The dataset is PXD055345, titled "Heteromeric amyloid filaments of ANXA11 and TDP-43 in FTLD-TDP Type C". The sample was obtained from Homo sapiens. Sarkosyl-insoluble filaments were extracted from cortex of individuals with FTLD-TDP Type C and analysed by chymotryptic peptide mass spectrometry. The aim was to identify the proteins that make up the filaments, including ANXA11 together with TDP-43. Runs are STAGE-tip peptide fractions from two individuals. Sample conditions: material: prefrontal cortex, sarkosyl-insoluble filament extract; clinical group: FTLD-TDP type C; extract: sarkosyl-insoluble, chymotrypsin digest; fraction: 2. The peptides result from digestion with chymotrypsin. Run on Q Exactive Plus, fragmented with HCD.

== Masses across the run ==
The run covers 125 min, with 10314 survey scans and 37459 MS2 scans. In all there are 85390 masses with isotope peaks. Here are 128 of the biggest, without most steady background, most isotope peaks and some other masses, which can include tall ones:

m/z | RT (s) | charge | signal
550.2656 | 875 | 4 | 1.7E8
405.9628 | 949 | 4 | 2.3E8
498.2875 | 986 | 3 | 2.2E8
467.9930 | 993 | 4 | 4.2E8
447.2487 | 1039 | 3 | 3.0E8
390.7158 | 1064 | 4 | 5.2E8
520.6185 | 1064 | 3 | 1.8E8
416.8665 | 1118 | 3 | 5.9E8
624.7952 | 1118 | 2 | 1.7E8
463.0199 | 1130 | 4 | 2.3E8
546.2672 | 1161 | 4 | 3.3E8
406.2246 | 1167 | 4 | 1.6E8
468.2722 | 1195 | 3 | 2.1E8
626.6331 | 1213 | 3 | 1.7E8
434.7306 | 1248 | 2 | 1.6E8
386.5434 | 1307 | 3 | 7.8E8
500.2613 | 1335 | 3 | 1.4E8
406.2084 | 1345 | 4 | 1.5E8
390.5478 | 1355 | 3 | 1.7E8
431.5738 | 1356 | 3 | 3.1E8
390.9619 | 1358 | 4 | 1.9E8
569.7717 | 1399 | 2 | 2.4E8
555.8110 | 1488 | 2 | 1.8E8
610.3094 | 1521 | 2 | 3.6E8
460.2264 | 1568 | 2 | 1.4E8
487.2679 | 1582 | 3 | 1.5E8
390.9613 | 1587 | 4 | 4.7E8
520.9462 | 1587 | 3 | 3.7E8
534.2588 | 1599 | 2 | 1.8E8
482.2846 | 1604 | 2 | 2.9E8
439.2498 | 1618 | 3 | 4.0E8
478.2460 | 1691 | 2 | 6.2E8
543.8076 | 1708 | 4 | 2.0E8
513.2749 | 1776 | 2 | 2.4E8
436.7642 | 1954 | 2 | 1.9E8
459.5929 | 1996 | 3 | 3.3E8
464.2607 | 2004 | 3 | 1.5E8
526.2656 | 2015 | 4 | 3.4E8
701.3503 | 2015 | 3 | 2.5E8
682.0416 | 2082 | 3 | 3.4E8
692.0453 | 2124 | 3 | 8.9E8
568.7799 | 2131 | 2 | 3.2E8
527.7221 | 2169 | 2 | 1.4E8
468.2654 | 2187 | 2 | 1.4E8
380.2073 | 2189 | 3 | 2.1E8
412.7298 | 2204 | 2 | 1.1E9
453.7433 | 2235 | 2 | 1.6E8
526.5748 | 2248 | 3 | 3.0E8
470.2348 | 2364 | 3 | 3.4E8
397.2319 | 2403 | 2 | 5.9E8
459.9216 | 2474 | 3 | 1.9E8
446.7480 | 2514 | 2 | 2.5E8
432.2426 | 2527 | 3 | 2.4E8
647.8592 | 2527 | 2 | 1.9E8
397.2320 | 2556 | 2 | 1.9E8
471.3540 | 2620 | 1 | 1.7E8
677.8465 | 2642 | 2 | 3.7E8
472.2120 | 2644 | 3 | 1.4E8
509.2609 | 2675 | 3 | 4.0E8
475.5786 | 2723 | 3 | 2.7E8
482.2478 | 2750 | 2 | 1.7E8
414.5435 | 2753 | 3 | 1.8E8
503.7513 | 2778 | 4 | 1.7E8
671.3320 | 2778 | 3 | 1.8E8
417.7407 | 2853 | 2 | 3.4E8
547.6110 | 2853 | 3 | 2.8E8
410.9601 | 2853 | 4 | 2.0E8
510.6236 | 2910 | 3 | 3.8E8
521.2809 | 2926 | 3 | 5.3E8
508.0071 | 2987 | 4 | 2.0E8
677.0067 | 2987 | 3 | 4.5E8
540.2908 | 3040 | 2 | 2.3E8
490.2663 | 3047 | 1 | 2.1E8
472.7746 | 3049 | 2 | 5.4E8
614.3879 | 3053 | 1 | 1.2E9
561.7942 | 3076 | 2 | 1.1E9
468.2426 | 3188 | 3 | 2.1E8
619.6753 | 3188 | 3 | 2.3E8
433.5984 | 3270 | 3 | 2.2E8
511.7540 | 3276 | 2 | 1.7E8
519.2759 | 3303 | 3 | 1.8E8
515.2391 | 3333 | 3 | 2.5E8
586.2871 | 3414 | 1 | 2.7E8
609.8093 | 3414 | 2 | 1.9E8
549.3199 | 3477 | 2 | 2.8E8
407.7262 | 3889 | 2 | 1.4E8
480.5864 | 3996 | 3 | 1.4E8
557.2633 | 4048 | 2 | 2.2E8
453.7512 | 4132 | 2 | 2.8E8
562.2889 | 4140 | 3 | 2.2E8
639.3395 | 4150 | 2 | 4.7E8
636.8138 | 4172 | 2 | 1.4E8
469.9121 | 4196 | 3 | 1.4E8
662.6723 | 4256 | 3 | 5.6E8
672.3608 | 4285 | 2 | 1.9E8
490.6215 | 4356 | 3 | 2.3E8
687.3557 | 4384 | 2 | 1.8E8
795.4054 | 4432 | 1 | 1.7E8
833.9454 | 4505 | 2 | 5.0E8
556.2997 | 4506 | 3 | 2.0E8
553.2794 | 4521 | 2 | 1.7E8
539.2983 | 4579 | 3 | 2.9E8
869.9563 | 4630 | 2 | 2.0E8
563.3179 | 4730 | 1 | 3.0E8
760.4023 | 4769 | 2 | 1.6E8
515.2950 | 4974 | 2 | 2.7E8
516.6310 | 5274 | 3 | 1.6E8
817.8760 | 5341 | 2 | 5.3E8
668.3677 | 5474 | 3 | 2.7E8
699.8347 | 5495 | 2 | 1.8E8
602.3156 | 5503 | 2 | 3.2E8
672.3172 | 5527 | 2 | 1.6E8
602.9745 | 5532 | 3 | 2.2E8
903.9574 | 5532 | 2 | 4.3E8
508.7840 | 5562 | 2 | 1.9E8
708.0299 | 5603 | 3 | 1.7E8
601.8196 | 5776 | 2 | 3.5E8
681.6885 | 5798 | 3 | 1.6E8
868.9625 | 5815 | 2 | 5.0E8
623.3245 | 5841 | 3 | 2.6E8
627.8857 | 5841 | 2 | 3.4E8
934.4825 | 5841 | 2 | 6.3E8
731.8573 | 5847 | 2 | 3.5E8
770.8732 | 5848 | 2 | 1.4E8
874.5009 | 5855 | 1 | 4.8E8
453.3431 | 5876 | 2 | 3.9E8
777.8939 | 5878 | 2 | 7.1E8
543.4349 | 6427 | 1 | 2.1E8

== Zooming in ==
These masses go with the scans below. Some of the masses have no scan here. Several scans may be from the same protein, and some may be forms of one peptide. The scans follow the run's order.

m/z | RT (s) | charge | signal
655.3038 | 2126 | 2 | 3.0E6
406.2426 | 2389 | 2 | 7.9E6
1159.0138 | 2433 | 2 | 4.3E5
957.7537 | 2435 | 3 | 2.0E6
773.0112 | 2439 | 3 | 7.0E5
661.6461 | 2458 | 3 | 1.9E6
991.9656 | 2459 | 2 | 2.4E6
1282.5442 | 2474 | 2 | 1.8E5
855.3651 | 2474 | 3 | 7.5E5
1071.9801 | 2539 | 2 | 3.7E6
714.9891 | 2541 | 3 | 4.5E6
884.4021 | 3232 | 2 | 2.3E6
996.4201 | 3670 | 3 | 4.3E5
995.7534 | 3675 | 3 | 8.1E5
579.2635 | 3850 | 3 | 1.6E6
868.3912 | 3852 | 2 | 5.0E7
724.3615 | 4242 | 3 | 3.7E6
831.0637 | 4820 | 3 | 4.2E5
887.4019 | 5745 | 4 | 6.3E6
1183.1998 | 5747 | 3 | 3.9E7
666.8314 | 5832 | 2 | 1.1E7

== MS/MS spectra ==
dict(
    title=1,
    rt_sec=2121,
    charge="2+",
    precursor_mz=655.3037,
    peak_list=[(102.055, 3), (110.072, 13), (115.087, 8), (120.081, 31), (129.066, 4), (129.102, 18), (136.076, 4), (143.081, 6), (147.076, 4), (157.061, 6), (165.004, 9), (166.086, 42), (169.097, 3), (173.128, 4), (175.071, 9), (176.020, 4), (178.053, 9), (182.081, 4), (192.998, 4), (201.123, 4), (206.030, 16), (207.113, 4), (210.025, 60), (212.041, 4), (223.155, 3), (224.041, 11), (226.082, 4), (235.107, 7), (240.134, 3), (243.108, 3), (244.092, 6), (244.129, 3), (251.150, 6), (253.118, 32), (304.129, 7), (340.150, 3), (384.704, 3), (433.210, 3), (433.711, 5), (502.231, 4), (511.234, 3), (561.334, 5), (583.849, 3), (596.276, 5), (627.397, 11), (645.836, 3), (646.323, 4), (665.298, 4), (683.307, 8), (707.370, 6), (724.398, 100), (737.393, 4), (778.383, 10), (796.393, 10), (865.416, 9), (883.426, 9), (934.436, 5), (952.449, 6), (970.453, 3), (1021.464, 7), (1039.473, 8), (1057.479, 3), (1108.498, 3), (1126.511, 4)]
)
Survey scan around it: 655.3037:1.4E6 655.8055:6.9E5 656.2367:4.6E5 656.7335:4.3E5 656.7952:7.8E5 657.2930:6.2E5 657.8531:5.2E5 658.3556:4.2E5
Annotation: 110.072 immonium H, 115.087 a2, 120.081 immonium F, 143.081 b2, 166.086 y1, 235.107 y2-H2O, 244.129 b3, 253.118 y2, 340.150 y3, 433.210 b9-H2O 2+, 596.276 b6, 665.298 b7-H2O, 683.307 b7, 778.383 b8-H2O, 796.393 b8, 865.416 b9-H2O, 883.426 b9, 952.449 b10-H2O, 970.453 b10, 1039.473 b11-H2O, 1126.511 b12-H2O
Interpretation: AATQSHSISSSSF, 99%

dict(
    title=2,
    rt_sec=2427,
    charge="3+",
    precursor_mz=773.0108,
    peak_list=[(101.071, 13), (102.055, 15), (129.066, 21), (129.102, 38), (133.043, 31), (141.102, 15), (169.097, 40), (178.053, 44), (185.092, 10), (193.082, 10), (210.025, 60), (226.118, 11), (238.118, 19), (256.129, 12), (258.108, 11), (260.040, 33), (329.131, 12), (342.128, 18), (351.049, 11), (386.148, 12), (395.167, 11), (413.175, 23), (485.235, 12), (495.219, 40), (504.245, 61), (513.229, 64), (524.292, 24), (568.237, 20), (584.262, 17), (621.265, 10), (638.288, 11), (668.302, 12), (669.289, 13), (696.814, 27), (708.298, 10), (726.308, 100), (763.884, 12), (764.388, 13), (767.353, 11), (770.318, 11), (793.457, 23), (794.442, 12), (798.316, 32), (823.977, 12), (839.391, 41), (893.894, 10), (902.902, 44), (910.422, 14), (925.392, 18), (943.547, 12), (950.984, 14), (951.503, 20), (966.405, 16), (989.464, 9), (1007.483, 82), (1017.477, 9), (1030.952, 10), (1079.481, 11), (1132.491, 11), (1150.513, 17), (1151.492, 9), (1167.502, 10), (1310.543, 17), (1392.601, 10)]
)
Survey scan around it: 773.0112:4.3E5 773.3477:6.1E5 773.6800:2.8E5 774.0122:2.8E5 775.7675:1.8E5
Annotation: 101.071 a2, 102.055 immonium E, 129.066 b2, 133.043 immonium C(cam), 141.102 int. AP-CO, 169.097 int. AP, 185.092 int. PS, 193.082 y2, 226.118 int. APG, 238.118 int. PSA-H2O, 256.129 int. PSA, 258.108 b3, 386.148 int. PGAC[Carbamidomethyl], 413.175 int. PGGGGS, 485.235 a6, 495.219 b6-H2O, 504.245 y10 2+, 513.229 b6, 568.237 y5, 584.262 y11 2+, 669.289 y6, 696.814 y14 2+, 708.298 y7-H2O, 726.308 y7, 839.391 y8, 893.894 y20-H2O 2+, 902.902 y20 2+, 910.422 y9, 925.392 b12, 989.464 y10-H2O, 1007.483 y10, 1079.481 b14, 1132.491 b15-H2O, 1150.513 b15, 1167.502 y11, 1310.543 b16
Interpretation: GAEPSAPGGGGSPGAC[Carbamidomethyl]PALGTKSC[Carbamidomethyl]SS, 99%

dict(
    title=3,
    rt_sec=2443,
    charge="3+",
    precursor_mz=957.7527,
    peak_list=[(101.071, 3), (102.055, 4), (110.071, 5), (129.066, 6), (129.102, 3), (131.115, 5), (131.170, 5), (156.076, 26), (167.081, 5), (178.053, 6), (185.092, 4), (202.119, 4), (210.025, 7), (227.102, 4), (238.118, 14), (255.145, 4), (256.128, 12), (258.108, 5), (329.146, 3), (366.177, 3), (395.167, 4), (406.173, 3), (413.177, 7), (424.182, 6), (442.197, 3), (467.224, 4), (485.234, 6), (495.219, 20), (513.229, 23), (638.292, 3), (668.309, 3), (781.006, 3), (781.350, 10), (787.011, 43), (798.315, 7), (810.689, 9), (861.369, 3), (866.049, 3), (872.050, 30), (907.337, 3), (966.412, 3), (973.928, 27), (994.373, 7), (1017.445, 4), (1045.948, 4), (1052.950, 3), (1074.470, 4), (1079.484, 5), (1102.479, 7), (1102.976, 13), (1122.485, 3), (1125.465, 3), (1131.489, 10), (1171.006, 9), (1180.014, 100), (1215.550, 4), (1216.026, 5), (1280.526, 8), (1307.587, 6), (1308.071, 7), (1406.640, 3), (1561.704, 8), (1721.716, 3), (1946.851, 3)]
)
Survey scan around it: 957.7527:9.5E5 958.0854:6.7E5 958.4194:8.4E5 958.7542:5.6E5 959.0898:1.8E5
Relative to scan 2, the neutral mass is about 554.23 Da heavier. Recurring here: scan 2's b2, b3, b6 and b14. Moved by the same mass, divided by the ion's charge: scan 2's y7 to 1280.526 (y12 here), y10 to 1561.704 (y15 here), y11 to 1721.716 (y16 here), y11 2+ to 861.369 (y16 2+ here), y14 2+ to 973.928 (y19 2+ here).
Annotation: 101.071 a2, 102.055 immonium E, 110.071 immonium H, 129.066 b2, 156.076 y1, 167.081 int. PS-H2O, 185.092 int. PS, 227.102 int. EP, 238.118 int. PSA-H2O, 255.145 y2, 256.128 int. PSA, 258.108 b3, 413.177 int. PGGGGS, 424.182 b5-H2O, 442.197 b5, 467.224 int. PSAPGG, 485.234 a6, 495.219 b6-H2O, 513.229 b6, 781.350 b10, 861.369 y16 2+, 872.050 y28 3+, 907.337 y8, 973.928 y19 2+, 994.373 y9, 1017.445 y20 2+, 1045.948 y21 2+, 1074.470 y22 2+, 1079.484 b14, 1102.976 y23 2+, 1131.489 y24 2+, 1171.006 y25-H2O 2+, 1180.014 y25 2+, 1215.550 y26 2+, 1280.526 y12, 1307.587 y28 2+, 1561.704 y15, 1721.716 y16, 1946.851 y19
Interpretation: GAEPSAPGGGGSPGAC[Carbamidomethyl]PALGTKSC[Carbamidomethyl]SSSC[Carbamidomethyl]AVH, 99%

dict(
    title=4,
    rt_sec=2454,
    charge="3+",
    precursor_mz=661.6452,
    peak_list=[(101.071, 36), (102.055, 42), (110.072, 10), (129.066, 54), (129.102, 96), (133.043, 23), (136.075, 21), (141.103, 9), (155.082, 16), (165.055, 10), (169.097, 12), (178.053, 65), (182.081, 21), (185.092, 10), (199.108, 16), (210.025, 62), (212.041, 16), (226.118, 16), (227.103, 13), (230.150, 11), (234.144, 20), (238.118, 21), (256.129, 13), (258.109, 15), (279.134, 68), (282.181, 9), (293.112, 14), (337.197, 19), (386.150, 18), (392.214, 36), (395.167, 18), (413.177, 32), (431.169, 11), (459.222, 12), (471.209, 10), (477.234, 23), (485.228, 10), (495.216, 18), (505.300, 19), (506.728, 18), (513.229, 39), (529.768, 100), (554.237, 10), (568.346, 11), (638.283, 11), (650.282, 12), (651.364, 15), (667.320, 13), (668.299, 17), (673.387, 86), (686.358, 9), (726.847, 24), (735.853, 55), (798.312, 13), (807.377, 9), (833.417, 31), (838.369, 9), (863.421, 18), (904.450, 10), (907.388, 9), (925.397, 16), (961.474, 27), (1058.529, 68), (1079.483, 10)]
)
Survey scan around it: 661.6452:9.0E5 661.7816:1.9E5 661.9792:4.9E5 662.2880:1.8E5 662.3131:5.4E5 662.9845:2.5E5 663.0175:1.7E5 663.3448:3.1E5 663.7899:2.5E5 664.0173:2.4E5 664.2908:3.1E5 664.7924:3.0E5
Relative to scan 2, the neutral mass is about 334.10 Da lighter. Shared peaks include scan 2's b2, b3, b6, b12 and b14. Moved by the same mass, divided by the ion's charge: scan 2's y5 to 234.144 (y2 here), y7 to 392.214 (y4 here), y8 to 505.300 (y5 here), y10 to 673.387 (y7 here), y10 2+ to 337.197 (y7 2+ here).
Annotation: 101.071 a2, 102.055 immonium E, 129.066 b2, 133.043 immonium C(cam), 141.103 int. AP-CO, 155.082 int. PG, 169.097 int. AP, 185.092 int. PS, 199.108 int. EP-CO, 226.118 int. APG, 227.103 int. EP, 230.150 int. TK, 234.144 y2, 238.118 int. PSA-H2O, 256.129 int. PSA, 258.109 b3, 282.181 int. PAL, 337.197 y7 2+, 386.150 int. PGAC[Carbamidomethyl], 392.214 y4, 413.177 int. PGGGGS, 495.216 b6-H2O, 505.300 y5, 513.229 b6, 529.768 y11 2+, 554.237 int. PGAC[Carbamidomethyl]PA, 568.346 int. PALGTK, 673.387 y7, 726.847 y17-H2O 2+, 735.853 y17 2+, 833.417 y8, 838.369 b11, 863.421 y20 2+, 904.450 y9, 907.388 b12-H2O, 925.397 b12, 961.474 y10, 1058.529 y11, 1079.483 b14
Interpretation: GAEPSAPGGGGSPGAC[Carbamidomethyl]PALGTKS, 99%

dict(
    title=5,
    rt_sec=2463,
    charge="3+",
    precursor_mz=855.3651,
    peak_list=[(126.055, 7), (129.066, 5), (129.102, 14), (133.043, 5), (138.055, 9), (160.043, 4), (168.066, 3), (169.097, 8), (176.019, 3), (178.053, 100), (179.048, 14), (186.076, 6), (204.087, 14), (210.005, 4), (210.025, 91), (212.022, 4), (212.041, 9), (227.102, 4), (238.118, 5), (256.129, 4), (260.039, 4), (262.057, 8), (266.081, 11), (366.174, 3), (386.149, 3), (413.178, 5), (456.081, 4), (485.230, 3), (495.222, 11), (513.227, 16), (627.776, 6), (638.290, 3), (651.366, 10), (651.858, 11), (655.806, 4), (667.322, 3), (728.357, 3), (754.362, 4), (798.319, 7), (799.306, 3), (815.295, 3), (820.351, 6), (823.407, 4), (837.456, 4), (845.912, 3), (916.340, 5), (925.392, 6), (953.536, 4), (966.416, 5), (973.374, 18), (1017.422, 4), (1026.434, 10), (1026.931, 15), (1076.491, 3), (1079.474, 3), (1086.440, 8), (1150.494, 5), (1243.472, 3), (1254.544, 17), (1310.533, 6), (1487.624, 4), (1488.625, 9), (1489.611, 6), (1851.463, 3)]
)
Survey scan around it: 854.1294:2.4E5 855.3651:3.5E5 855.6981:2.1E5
Compared with scan 2, the neutral mass is about 247.06 Da heavier. The peaks in common include scan 2's b2, b6, b12, b14, b15 and b16. Moved by the same mass: scan 2's y5 to 815.295 (y7 here), y6 to 916.340 (y8 here), y7 to 973.374 (y9 here), y8 to 1086.440 (y10 here), y10 to 1254.544 (y12 here).
Annotation: 129.066 b2, 133.043 immonium C(cam), 179.048 y1, 238.118 int. PSA-H2O, 256.129 int. PSA, 266.081 y2, 386.149 int. PGAC[Carbamidomethyl], 413.178 int. PGGGGS, 495.222 b6-H2O, 513.227 b6, 627.776 y12 2+, 815.295 y7, 820.351 y16 2+, 916.340 y8, 925.392 b12, 973.374 y9, 1017.422 y22-H2O 2+, 1026.434 y22 2+, 1026.931 y22 2+ iso1, 1079.474 b14, 1086.440 y10, 1150.494 b15, 1254.544 y12, 1310.533 b16
Interpretation: GAEPSAPGGGGSPGAC[Carbamidomethyl]PALGTKSC[Carbamidomethyl]SSSC[Carbamidomethyl], 90%

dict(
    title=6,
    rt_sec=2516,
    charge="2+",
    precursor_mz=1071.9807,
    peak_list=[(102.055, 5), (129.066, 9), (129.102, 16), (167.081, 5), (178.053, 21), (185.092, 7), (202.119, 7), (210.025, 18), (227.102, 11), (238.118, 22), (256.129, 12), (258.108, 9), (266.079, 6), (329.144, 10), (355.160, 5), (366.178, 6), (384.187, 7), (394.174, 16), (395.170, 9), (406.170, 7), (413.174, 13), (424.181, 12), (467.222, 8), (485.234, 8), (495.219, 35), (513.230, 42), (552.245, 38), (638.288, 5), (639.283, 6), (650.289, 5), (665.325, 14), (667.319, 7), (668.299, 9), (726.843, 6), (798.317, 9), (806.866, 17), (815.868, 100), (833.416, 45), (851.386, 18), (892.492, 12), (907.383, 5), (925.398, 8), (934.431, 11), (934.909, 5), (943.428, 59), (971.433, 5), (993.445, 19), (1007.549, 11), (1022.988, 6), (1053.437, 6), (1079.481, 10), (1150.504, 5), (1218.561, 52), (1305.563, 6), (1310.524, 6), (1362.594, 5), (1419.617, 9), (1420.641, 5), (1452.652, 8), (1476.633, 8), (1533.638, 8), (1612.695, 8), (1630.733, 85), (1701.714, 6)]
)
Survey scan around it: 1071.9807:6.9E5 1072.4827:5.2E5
Compared with scan 4, this peptide measures about 160.03 Da heavier. Recurring here: scan 4's b2, b3, b6, b12 and b14. Shifted by that mass: scan 4's y2 to 394.174 (y3 here), y4 to 552.245 (y5 here), y5 to 665.325 (y6 here), y7 to 833.416 (y8 here), y8 to 993.445 (y9 here).
Annotation: 102.055 immonium E, 129.066 b2, 167.081 int. PS-H2O, 185.092 int. PS, 227.102 int. EP, 238.118 int. PSA-H2O, 256.129 int. PSA, 258.108 b3, 266.079 y2, 355.160 b4, 394.174 y3, 413.174 int. PGGGGS, 424.181 b5-H2O, 467.222 int. PSAPGG, 485.234 a6, 495.219 y4, 513.230 b6, 552.245 y5, 665.325 y6, 806.866 y18-H2O 2+, 815.868 y18 2+, 833.416 y8, 851.386 y19 2+, 907.383 b12-H2O, 925.398 b12, 934.431 y21-H2O 2+, 934.909 y21-NH3 2+, 943.428 y21 2+, 993.445 y9, 1079.481 b14, 1150.504 b15, 1218.561 y12, 1310.524 b16, 1362.594 y14, 1419.617 y15, 1476.633 y16, 1612.695 y18-H2O, 1630.733 y18
Interpretation: GAEPSAPGGGGSPGAC[Carbamidomethyl]PALGTKSC[Carbamidomethyl], 99%

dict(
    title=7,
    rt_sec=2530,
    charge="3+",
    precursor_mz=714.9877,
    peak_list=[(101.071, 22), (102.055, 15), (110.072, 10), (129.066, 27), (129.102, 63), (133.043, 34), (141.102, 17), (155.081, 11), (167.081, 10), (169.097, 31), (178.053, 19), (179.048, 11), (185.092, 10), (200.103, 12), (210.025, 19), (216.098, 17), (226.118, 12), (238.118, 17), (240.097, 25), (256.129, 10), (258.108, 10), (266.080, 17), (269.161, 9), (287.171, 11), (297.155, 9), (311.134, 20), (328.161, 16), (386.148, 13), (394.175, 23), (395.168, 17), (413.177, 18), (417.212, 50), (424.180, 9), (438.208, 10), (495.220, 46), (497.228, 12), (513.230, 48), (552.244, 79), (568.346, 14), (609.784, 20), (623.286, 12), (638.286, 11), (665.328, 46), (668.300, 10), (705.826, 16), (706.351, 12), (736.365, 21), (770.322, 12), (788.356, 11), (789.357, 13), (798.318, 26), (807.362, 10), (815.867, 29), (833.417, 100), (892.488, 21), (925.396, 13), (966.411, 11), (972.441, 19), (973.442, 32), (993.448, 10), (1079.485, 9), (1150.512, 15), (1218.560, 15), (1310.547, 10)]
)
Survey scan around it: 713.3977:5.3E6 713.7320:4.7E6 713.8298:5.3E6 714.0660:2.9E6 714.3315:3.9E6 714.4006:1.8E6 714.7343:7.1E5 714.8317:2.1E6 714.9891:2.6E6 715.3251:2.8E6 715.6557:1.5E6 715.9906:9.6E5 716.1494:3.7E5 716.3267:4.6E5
Same neutral mass as scan 6, at another charge and at about the same time. Recurring here: that scan's y3, y4, y5, y6, y8, y9, y12 and y18 2+.
Annotation: 101.071 a2, 102.055 immonium E, 129.066 b2, 133.043 immonium C(cam), 141.102 int. AP-CO, 155.081 int. PG, 167.081 int. PS-H2O, 169.097 int. AP, 179.048 y1, 185.092 int. PS, 226.118 int. APG, 238.118 int. PSA-H2O, 240.097 b3-H2O, 256.129 int. PSA, 258.108 b3, 266.080 y2, 269.161 int. GTK-H2O, 287.171 int. GTK, 386.148 int. PGAC[Carbamidomethyl], 394.175 y3, 413.177 int. PGGGGS, 417.212 y8 2+, 424.180 b5-H2O, 495.220 y4, 497.228 y9 2+, 513.230 b6, 552.244 y5, 568.346 int. PALGTK, 609.784 y12 2+, 665.328 y6, 736.365 y7, 807.362 y18-NH3 2+, 815.867 y18 2+, 833.417 y8, 925.396 b12, 993.448 y9, 1150.512 b15, 1218.560 y12, 1310.547 b16
Interpretation: GAEPSAPGGGGSPGAC[Carbamidomethyl]PALGTKSC[Carbamidomethyl], 99%

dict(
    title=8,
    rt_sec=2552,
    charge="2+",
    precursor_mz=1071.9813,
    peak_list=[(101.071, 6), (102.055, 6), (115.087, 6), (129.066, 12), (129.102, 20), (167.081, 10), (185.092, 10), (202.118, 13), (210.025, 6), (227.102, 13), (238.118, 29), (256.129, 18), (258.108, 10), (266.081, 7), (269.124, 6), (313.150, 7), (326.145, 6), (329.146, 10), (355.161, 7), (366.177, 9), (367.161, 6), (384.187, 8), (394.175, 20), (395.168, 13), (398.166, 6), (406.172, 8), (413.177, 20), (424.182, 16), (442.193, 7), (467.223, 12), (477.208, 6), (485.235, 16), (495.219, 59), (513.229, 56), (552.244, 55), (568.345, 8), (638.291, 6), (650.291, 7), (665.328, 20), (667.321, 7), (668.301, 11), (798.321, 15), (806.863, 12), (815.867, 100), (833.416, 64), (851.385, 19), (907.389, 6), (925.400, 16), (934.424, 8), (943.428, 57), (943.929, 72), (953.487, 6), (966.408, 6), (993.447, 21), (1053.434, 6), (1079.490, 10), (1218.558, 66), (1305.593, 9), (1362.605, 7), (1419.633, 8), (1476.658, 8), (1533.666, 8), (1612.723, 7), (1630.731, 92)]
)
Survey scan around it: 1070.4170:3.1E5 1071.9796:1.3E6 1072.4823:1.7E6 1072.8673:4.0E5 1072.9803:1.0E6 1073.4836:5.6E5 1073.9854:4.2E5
The same precursor as scan 6. The peaks in common include scan 6's y12, y14, y15, y16, y18, y18 2+, y19 2+ and y21 2+.
Annotation: 101.071 a2, 102.055 immonium E, 129.066 b2, 167.081 int. PS-H2O, 185.092 int. PS, 227.102 int. EP, 238.118 int. PSA-H2O, 256.129 int. PSA, 258.108 b3, 266.081 y2, 269.124 int. PGGG, 313.150 int. SAPG, 326.145 int. PGGGG, 355.161 b4, 394.175 y3, 413.177 int. PGGGGS, 424.182 b5-H2O, 442.193 b5, 467.223 int. PSAPGG, 477.208 y4-H2O, 485.235 a6, 495.219 y4, 513.229 b6, 552.244 y5, 568.345 int. PALGTK, 665.328 y6, 806.863 y18-H2O 2+, 815.867 y18 2+, 833.416 y8, 851.385 y19 2+, 907.389 b12-H2O, 925.400 b12, 934.424 y21-H2O 2+, 943.428 y21 2+, 943.929 y21 2+ iso1, 993.447 y9, 1218.558 y12, 1305.593 y13, 1362.605 y14, 1419.633 y15, 1476.658 y16, 1533.666 y17, 1612.723 y18-H2O, 1630.731 y18
Interpretation: GAEPSAPGGGGSPGAC[Carbamidomethyl]PALGTKSC[Carbamidomethyl], 99%

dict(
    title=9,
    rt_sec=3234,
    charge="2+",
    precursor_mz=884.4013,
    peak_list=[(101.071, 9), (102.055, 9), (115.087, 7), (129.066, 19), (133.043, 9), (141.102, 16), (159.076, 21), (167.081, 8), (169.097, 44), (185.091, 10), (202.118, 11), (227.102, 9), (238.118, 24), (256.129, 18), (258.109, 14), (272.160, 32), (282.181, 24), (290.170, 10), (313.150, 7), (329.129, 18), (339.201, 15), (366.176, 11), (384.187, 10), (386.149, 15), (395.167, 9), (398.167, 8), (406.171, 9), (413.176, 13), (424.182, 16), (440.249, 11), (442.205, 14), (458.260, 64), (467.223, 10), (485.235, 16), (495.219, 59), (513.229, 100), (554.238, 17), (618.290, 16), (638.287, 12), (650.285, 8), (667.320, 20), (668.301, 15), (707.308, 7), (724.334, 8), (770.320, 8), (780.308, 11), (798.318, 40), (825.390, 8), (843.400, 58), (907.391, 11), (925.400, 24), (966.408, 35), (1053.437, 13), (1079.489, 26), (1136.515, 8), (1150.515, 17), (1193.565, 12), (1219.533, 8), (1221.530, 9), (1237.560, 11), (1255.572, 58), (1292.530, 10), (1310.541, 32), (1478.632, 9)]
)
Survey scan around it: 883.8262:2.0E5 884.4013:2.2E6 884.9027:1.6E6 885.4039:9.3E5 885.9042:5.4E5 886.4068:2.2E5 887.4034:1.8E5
Against scan 4, the neutral mass is about 215.13 Da lighter. The peaks in common include that scan's b2, b3, b6 and b12. Moved by the same mass: scan 4's y5 to 290.170 (y3 here), y7 to 458.260 (y5 here), y8 to 618.290 (y6 here), y11 to 843.400 (y9 here).
Annotation: 101.071 a2, 102.055 y1-H2O, 129.066 b2, 133.043 immonium C(cam), 141.102 int. AP-CO, 159.076 y2-H2O, 167.081 int. PS-H2O, 169.097 int. AP, 185.091 int. PS, 227.102 int. EP, 238.118 int. PSA-H2O, 256.129 int. PSA, 258.109 b3, 272.160 y3-H2O, 282.181 int. PAL, 290.170 y3, 313.150 int. SAPG, 329.129 int. AC[Carbamidomethyl]P, 339.201 int. PALG, 386.149 int. PGAC[Carbamidomethyl], 413.176 int. PGGGGS, 424.182 b5-H2O, 440.249 y5-H2O, 458.260 y5, 467.223 int. PSAPGG, 485.235 a6, 495.219 b6-H2O, 513.229 b6, 554.238 int. PGAC[Carbamidomethyl]PA, 618.290 y6, 825.390 y9-H2O, 843.400 y9, 907.391 b12-H2O, 925.400 b12, 1150.515 b15, 1237.560 y15-H2O, 1255.572 y15, 1292.530 b16-H2O, 1310.541 b16, 1478.632 b18
Interpretation: GAEPSAPGGGGSPGAC[Carbamidomethyl]PALGT, 90%

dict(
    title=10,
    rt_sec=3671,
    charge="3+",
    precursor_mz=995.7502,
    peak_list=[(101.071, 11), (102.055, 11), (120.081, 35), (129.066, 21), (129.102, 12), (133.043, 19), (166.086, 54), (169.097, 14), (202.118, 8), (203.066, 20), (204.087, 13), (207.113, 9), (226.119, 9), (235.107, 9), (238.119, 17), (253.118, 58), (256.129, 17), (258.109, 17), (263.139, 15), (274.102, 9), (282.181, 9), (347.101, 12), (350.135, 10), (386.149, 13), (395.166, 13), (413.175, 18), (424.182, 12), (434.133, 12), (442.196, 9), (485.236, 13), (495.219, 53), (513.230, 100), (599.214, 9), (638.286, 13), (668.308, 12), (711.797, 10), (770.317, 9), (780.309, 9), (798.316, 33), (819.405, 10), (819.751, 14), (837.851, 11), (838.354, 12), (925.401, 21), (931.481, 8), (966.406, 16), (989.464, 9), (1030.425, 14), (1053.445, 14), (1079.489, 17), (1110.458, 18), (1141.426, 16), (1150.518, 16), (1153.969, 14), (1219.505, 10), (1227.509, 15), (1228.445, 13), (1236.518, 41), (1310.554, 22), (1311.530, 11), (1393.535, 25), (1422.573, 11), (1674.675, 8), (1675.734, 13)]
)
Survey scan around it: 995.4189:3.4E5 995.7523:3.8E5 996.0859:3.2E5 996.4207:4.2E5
Annotation: 101.071 a2, 102.055 immonium E, 120.081 immonium F, 129.066 b2, 133.043 immonium C(cam), 166.086 y1, 169.097 int. AP, 203.066 int. DS, 226.119 int. APG, 235.107 y2-H2O, 238.119 int. PSA-H2O, 253.118 y2, 256.129 int. PSA, 258.109 b3, 274.102 int. ADS, 282.181 int. PAL, 347.101 int. C[Carbamidomethyl]AD, 350.135 y3-H2O, 386.149 int. PGAC[Carbamidomethyl], 413.175 int. PGGGGS, 424.182 b5-H2O, 434.133 int. SC[Carbamidomethyl]AD, 442.196 b5, 485.236 a6, 495.219 b6-H2O, 513.230 b6, 599.214 y5, 837.851 y16 2+, 838.354 y16 2+ iso1, 925.401 b12, 1030.425 y20 2+, 1079.489 b14, 1150.518 b15, 1227.509 y26-H2O 2+, 1236.518 y26 2+, 1310.554 b16, 1393.535 y13
Interpretation: GAEPSAPGGGGSPGAC[Carbamidomethyl]PALGTKSC[Carbamidomethyl]SSSC[Carbamidomethyl]ADSF isolated at M+1, 90%

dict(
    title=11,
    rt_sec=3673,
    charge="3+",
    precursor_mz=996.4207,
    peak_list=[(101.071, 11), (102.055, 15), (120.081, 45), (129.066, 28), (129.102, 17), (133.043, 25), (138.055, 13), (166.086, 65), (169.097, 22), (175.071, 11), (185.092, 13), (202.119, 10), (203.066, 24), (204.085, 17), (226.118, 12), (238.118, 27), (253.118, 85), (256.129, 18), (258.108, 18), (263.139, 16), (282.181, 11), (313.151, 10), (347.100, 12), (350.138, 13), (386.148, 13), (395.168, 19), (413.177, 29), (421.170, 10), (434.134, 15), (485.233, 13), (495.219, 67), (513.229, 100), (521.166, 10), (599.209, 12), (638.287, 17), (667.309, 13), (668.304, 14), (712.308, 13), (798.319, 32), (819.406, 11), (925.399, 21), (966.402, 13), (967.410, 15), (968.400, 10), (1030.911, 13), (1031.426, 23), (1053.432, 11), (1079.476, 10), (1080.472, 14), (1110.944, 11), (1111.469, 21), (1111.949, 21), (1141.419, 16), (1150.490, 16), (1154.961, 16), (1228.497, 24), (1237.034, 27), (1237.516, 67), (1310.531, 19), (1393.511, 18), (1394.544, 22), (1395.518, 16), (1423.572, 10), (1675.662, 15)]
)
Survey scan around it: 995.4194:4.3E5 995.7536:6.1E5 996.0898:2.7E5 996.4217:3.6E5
Annotation: 101.071 a2, 102.055 immonium E, 120.081 immonium F, 129.066 b2, 133.043 immonium C(cam), 166.086 y1, 169.097 int. AP, 175.071 int. SS, 185.092 int. PS, 203.066 int. DS, 226.118 int. APG, 238.118 int. PSA-H2O, 253.118 y2, 256.129 int. PSA, 258.108 b3, 282.181 int. PAL, 313.151 int. SAPG, 347.100 int. C[Carbamidomethyl]AD, 350.138 y3-H2O, 386.148 int. PGAC[Carbamidomethyl], 413.177 int. PGGGGS, 421.170 y4-H2O, 434.134 int. SC[Carbamidomethyl]AD, 485.233 a6, 495.219 b6-H2O, 513.229 b6, 599.209 y5, 667.309 b8, 925.399 b12, 1079.476 b14, 1080.472 b14 iso1, 1310.531 b16
Interpretation: GAEPSAPGGGGSPGAC[Carbamidomethyl]PALGTKSC[Carbamidomethyl]SSSC[Carbamidomethyl]ADSF isolated at M+3, 90%

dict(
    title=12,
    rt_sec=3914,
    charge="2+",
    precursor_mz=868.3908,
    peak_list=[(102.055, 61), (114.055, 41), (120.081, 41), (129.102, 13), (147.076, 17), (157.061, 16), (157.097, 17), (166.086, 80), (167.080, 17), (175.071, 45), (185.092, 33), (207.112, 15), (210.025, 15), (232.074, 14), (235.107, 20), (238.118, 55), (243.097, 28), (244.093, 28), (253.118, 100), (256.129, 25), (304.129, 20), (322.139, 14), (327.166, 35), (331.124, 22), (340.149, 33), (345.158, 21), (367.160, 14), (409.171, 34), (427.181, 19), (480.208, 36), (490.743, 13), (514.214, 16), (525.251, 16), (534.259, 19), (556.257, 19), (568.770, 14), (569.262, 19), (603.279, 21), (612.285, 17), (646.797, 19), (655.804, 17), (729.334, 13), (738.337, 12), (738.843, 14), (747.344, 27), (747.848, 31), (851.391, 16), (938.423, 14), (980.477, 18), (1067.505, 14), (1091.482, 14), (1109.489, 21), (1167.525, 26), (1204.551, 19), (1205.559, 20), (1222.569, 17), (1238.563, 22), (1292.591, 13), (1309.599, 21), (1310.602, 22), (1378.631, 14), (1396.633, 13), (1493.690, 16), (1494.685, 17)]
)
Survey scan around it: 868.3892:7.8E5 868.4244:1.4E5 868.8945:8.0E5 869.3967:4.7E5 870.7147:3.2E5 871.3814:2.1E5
Against scan 1, this peptide measures about 426.17 Da heavier. Recurring here: that scan's y1 and y2. Shifted by that mass: that scan's b2 to 569.262 (b6 here), b7 to 1109.489 (b11 here), b8 to 1222.569 (b12 here), b9 to 1309.599 (b13 here), b10 to 1396.633 (b14 here).
Annotation: 102.055 immonium E, 114.055 b1, 120.081 immonium F, 147.076 int. SS-CO, 157.061 int. SS-H2O, 157.097 int. PS-CO, 166.086 y1, 167.080 int. PS-H2O, 175.071 int. SS, 185.092 int. PS, 235.107 y2-H2O, 238.118 int. PSA-H2O, 243.097 b2, 253.118 y2, 256.129 int. PSA, 322.139 b3-H2O, 327.166 int. PSAA, 340.149 b3, 409.171 b4-H2O, 427.181 b4, 480.208 b5-H2O, 514.214 y5, 569.262 b6, 603.279 b12-NH3 2+, 646.797 b13-NH3 2+, 738.337 y15-H2O 2+, 738.843 y15-H2O 2+ iso1, 747.344 y15 2+, 747.848 y15 2+ iso1, 851.391 y8, 938.423 y9, 1091.482 b11-H2O, 1109.489 b11, 1167.525 y11, 1204.551 b12-H2O, 1205.559 b12-H2O iso1, 1222.569 b12, 1238.563 y12, 1309.599 b13, 1310.602 b13 iso1, 1378.631 b14-H2O, 1396.633 b14, 1493.690 y15, 1494.685 y15 iso1
Interpretation: [Acetyl]-AEPSAATQSHSISSSSF, 99%

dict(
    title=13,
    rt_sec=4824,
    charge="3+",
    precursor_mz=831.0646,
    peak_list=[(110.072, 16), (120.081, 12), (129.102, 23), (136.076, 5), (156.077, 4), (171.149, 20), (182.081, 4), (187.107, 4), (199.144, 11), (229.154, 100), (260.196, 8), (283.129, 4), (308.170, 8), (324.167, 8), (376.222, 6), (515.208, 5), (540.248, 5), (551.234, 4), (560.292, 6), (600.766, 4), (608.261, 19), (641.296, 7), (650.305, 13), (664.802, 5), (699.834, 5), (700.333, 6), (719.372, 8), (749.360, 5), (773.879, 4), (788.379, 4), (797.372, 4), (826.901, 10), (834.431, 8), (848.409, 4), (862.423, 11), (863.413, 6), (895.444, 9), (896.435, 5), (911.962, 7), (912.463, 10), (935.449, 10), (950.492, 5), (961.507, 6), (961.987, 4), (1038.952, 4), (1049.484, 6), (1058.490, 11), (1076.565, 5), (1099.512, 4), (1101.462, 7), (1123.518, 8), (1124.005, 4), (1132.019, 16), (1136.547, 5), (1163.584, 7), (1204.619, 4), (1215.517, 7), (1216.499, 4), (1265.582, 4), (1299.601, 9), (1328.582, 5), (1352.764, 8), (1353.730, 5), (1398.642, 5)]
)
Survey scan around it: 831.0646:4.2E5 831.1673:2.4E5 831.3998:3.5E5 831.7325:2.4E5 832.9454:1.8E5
Annotation: 110.072 immonium H, 120.081 immonium F, 187.107 b2, 229.154 y2, 324.167 b3, 376.222 y3, 540.248 b5, 608.261 b11 2+, 664.802 b12 2+, 797.372 b7, 1049.484 b19-H2O 2+, 1058.490 b19 2+, 1076.565 y9, 1123.518 b20-NH3 2+, 1132.019 b20 2+, 1163.584 y10, 1215.517 b11, 1328.582 b12
Interpretation: SVHTDKESSEDISETNDKLFPL, 90%

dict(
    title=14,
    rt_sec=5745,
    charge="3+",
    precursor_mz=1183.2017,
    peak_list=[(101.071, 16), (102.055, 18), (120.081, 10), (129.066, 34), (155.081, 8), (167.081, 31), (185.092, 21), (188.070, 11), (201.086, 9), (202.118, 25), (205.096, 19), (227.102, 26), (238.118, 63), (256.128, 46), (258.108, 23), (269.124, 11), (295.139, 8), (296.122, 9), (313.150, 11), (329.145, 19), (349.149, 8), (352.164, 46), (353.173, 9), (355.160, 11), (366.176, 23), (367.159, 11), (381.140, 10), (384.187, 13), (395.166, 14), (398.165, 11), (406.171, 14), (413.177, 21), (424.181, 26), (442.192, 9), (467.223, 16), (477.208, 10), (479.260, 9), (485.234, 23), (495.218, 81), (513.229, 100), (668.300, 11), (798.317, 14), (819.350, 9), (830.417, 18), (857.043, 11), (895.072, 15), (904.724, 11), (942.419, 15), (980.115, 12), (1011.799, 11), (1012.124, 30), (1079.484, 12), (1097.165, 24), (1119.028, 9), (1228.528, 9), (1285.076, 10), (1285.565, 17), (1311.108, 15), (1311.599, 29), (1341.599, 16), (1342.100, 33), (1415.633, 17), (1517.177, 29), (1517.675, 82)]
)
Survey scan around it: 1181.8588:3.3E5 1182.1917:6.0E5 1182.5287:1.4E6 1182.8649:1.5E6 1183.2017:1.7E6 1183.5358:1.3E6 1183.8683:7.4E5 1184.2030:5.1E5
Annotation: 101.071 a2, 102.055 immonium E, 120.081 immonium F, 129.066 b2, 205.096 y1, 238.118 int. PSA-H2O, 256.128 int. PSA, 258.108 b3, 269.124 int. PGGG, 313.150 int. SAPG, 352.164 y2, 355.160 b4, 366.176 int. HDL, 413.177 int. PGGGGS, 424.181 b5-H2O, 442.192 b5, 467.223 int. PSAPGG, 477.208 int. TKSC[Carbamidomethyl], 479.260 int. HDLI, 485.234 a6, 495.218 b6-H2O, 513.229 b6, 830.417 y6, 1311.108 y24 2+, 1311.599 y24 2+ iso1, 1517.177 y30 2+, 1517.675 y30 2+ iso1
Interpretation: GAEPSAPGGGGSPGAC[Carbamidomethyl]PALGTKSC[Carbamidomethyl]SSSC[Carbamidomethyl]AVHDLIFW isolated at M+2, 90%

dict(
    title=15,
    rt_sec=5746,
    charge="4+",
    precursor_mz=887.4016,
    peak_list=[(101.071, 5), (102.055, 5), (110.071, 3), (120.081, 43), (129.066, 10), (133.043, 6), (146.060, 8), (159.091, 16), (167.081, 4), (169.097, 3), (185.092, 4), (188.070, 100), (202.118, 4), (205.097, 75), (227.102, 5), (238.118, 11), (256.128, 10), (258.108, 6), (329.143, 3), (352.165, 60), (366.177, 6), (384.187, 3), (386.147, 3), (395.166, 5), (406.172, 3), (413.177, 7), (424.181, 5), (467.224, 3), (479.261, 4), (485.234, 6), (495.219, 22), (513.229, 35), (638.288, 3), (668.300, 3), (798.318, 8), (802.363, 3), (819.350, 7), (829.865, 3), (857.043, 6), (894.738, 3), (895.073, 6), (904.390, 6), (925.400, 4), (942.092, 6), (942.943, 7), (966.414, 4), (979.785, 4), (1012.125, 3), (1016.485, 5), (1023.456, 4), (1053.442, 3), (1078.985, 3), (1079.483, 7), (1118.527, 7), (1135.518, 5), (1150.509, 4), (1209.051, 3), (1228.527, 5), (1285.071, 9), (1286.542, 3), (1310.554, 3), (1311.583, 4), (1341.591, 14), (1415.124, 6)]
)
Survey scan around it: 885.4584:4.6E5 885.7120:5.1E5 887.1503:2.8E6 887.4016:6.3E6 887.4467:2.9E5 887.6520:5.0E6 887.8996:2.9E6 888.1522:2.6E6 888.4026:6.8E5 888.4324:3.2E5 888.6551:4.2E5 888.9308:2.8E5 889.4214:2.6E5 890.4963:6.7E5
Annotation: 101.071 a2, 102.055 immonium E, 110.071 immonium H, 120.081 immonium F, 129.066 b2, 133.043 immonium C(cam), 159.091 immonium W, 167.081 int. PS-H2O, 169.097 int. AP, 185.092 int. PS, 205.097 y1, 227.102 int. EP, 238.118 int. PSA-H2O, 256.128 int. PSA, 258.108 b3, 352.165 y2, 366.177 int. HDL, 386.147 int. PGAC[Carbamidomethyl], 413.177 int. PGGGGS, 424.181 b5-H2O, 467.224 int. PSAPGG, 479.261 int. HDLI, 485.234 a6, 495.219 b6-H2O, 513.229 b6, 925.400 b12, 1079.483 b14, 1118.527 y20 2+, 1150.509 b15
Interpretation: GAEPSAPGGGGSPGAC[Carbamidomethyl]PALGTKSC[Carbamidomethyl]SSSC[Carbamidomethyl]AVHDLIFW isolated at M+1, 90%

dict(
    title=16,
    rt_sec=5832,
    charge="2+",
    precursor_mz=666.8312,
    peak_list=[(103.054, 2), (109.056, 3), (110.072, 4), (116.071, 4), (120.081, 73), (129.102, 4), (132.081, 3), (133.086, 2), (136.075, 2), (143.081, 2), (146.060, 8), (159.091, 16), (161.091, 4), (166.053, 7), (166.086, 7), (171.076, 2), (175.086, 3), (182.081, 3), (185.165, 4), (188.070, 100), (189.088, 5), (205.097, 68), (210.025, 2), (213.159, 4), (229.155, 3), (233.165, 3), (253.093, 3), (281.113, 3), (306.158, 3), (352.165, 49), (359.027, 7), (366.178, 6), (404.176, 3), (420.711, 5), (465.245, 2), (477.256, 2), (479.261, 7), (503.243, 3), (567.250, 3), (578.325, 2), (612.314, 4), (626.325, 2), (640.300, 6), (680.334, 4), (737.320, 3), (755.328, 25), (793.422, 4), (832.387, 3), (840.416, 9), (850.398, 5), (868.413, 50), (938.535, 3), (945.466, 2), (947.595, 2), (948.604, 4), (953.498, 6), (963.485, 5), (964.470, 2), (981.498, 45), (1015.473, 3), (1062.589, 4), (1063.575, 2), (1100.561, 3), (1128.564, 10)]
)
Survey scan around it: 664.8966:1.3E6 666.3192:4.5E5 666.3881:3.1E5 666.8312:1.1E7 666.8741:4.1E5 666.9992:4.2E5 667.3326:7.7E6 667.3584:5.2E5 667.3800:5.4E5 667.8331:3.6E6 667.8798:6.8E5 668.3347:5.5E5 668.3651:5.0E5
Annotation: 110.072 immonium H, 120.081 immonium F, 159.091 immonium W, 161.091 a2, 171.076 b2-H2O, 189.088 b2, 205.097 y1, 253.093 int. HD, 352.165 y2, 366.178 int. HDL, 404.176 b4, 465.245 y3, 479.261 int. HDLI, 503.243 b5, 640.300 b6, 737.320 b7-H2O, 755.328 b7, 840.416 a8, 850.398 b8-H2O, 868.413 b8, 953.498 a9, 963.485 b9-H2O, 964.470 b9-NH3, 981.498 b9, 1128.564 b10
Interpretation: STSQVHDLIFW, 99%

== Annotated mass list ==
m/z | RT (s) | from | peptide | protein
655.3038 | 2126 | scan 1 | AATQSHSISSSSF | RTN3
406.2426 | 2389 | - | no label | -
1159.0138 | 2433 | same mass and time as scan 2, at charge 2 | GAEPSAPGGGGSPGAC[Carbamidomethyl]PALGTKSC[Carbamidomethyl]SS | RTN3
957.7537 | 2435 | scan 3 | GAEPSAPGGGGSPGAC[Carbamidomethyl]PALGTKSC[Carbamidomethyl]SSSC[Carbamidomethyl]AVH | a variant or close relative of RTN3
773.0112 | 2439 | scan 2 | GAEPSAPGGGGSPGAC[Carbamidomethyl]PALGTKSC[Carbamidomethyl]SS | RTN3
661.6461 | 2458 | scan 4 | GAEPSAPGGGGSPGAC[Carbamidomethyl]PALGTKS | RTN3
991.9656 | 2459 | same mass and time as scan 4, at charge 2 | GAEPSAPGGGGSPGAC[Carbamidomethyl]PALGTKS | RTN3
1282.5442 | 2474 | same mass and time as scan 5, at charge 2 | GAEPSAPGGGGSPGAC[Carbamidomethyl]PALGTKSC[Carbamidomethyl]SSSC[Carbamidomethyl] | RTN3
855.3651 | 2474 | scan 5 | GAEPSAPGGGGSPGAC[Carbamidomethyl]PALGTKSC[Carbamidomethyl]SSSC[Carbamidomethyl] | RTN3
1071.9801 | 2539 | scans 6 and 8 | GAEPSAPGGGGSPGAC[Carbamidomethyl]PALGTKSC[Carbamidomethyl] | RTN3
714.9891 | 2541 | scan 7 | GAEPSAPGGGGSPGAC[Carbamidomethyl]PALGTKSC[Carbamidomethyl] | RTN3
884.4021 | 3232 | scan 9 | GAEPSAPGGGGSPGAC[Carbamidomethyl]PALGT | RTN3
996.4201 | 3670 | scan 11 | GAEPSAPGGGGSPGAC[Carbamidomethyl]PALGTKSC[Carbamidomethyl]SSSC[Carbamidomethyl]ADSF isolated at M+3 | RTN3
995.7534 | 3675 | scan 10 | GAEPSAPGGGGSPGAC[Carbamidomethyl]PALGTKSC[Carbamidomethyl]SSSC[Carbamidomethyl]ADSF isolated at M+1 | RTN3
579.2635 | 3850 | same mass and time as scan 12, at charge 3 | [Acetyl]-AEPSAATQSHSISSSSF | RTN3
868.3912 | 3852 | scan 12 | [Acetyl]-AEPSAATQSHSISSSSF | RTN3
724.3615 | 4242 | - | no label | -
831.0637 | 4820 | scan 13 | SVHTDKESSEDISETNDKLFPL | RTN3
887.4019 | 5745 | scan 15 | GAEPSAPGGGGSPGAC[Carbamidomethyl]PALGTKSC[Carbamidomethyl]SSSC[Carbamidomethyl]AVHDLIFW isolated at M+1 | a variant or close relative of RTN3
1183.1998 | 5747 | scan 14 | GAEPSAPGGGGSPGAC[Carbamidomethyl]PALGTKSC[Carbamidomethyl]SSSC[Carbamidomethyl]AVHDLIFW isolated at M+2 | a variant or close relative of RTN3
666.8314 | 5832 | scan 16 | STSQVHDLIFW | a variant or close relative of RTN3

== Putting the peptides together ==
- Scans 1, 2, 3, 4, 5, 6, 7, 8, 9, 10, 11, 12, 13, 14, 15 and 16: 12 peptides of Reticulon-3 (RTN3, O95197) or of its close relatives.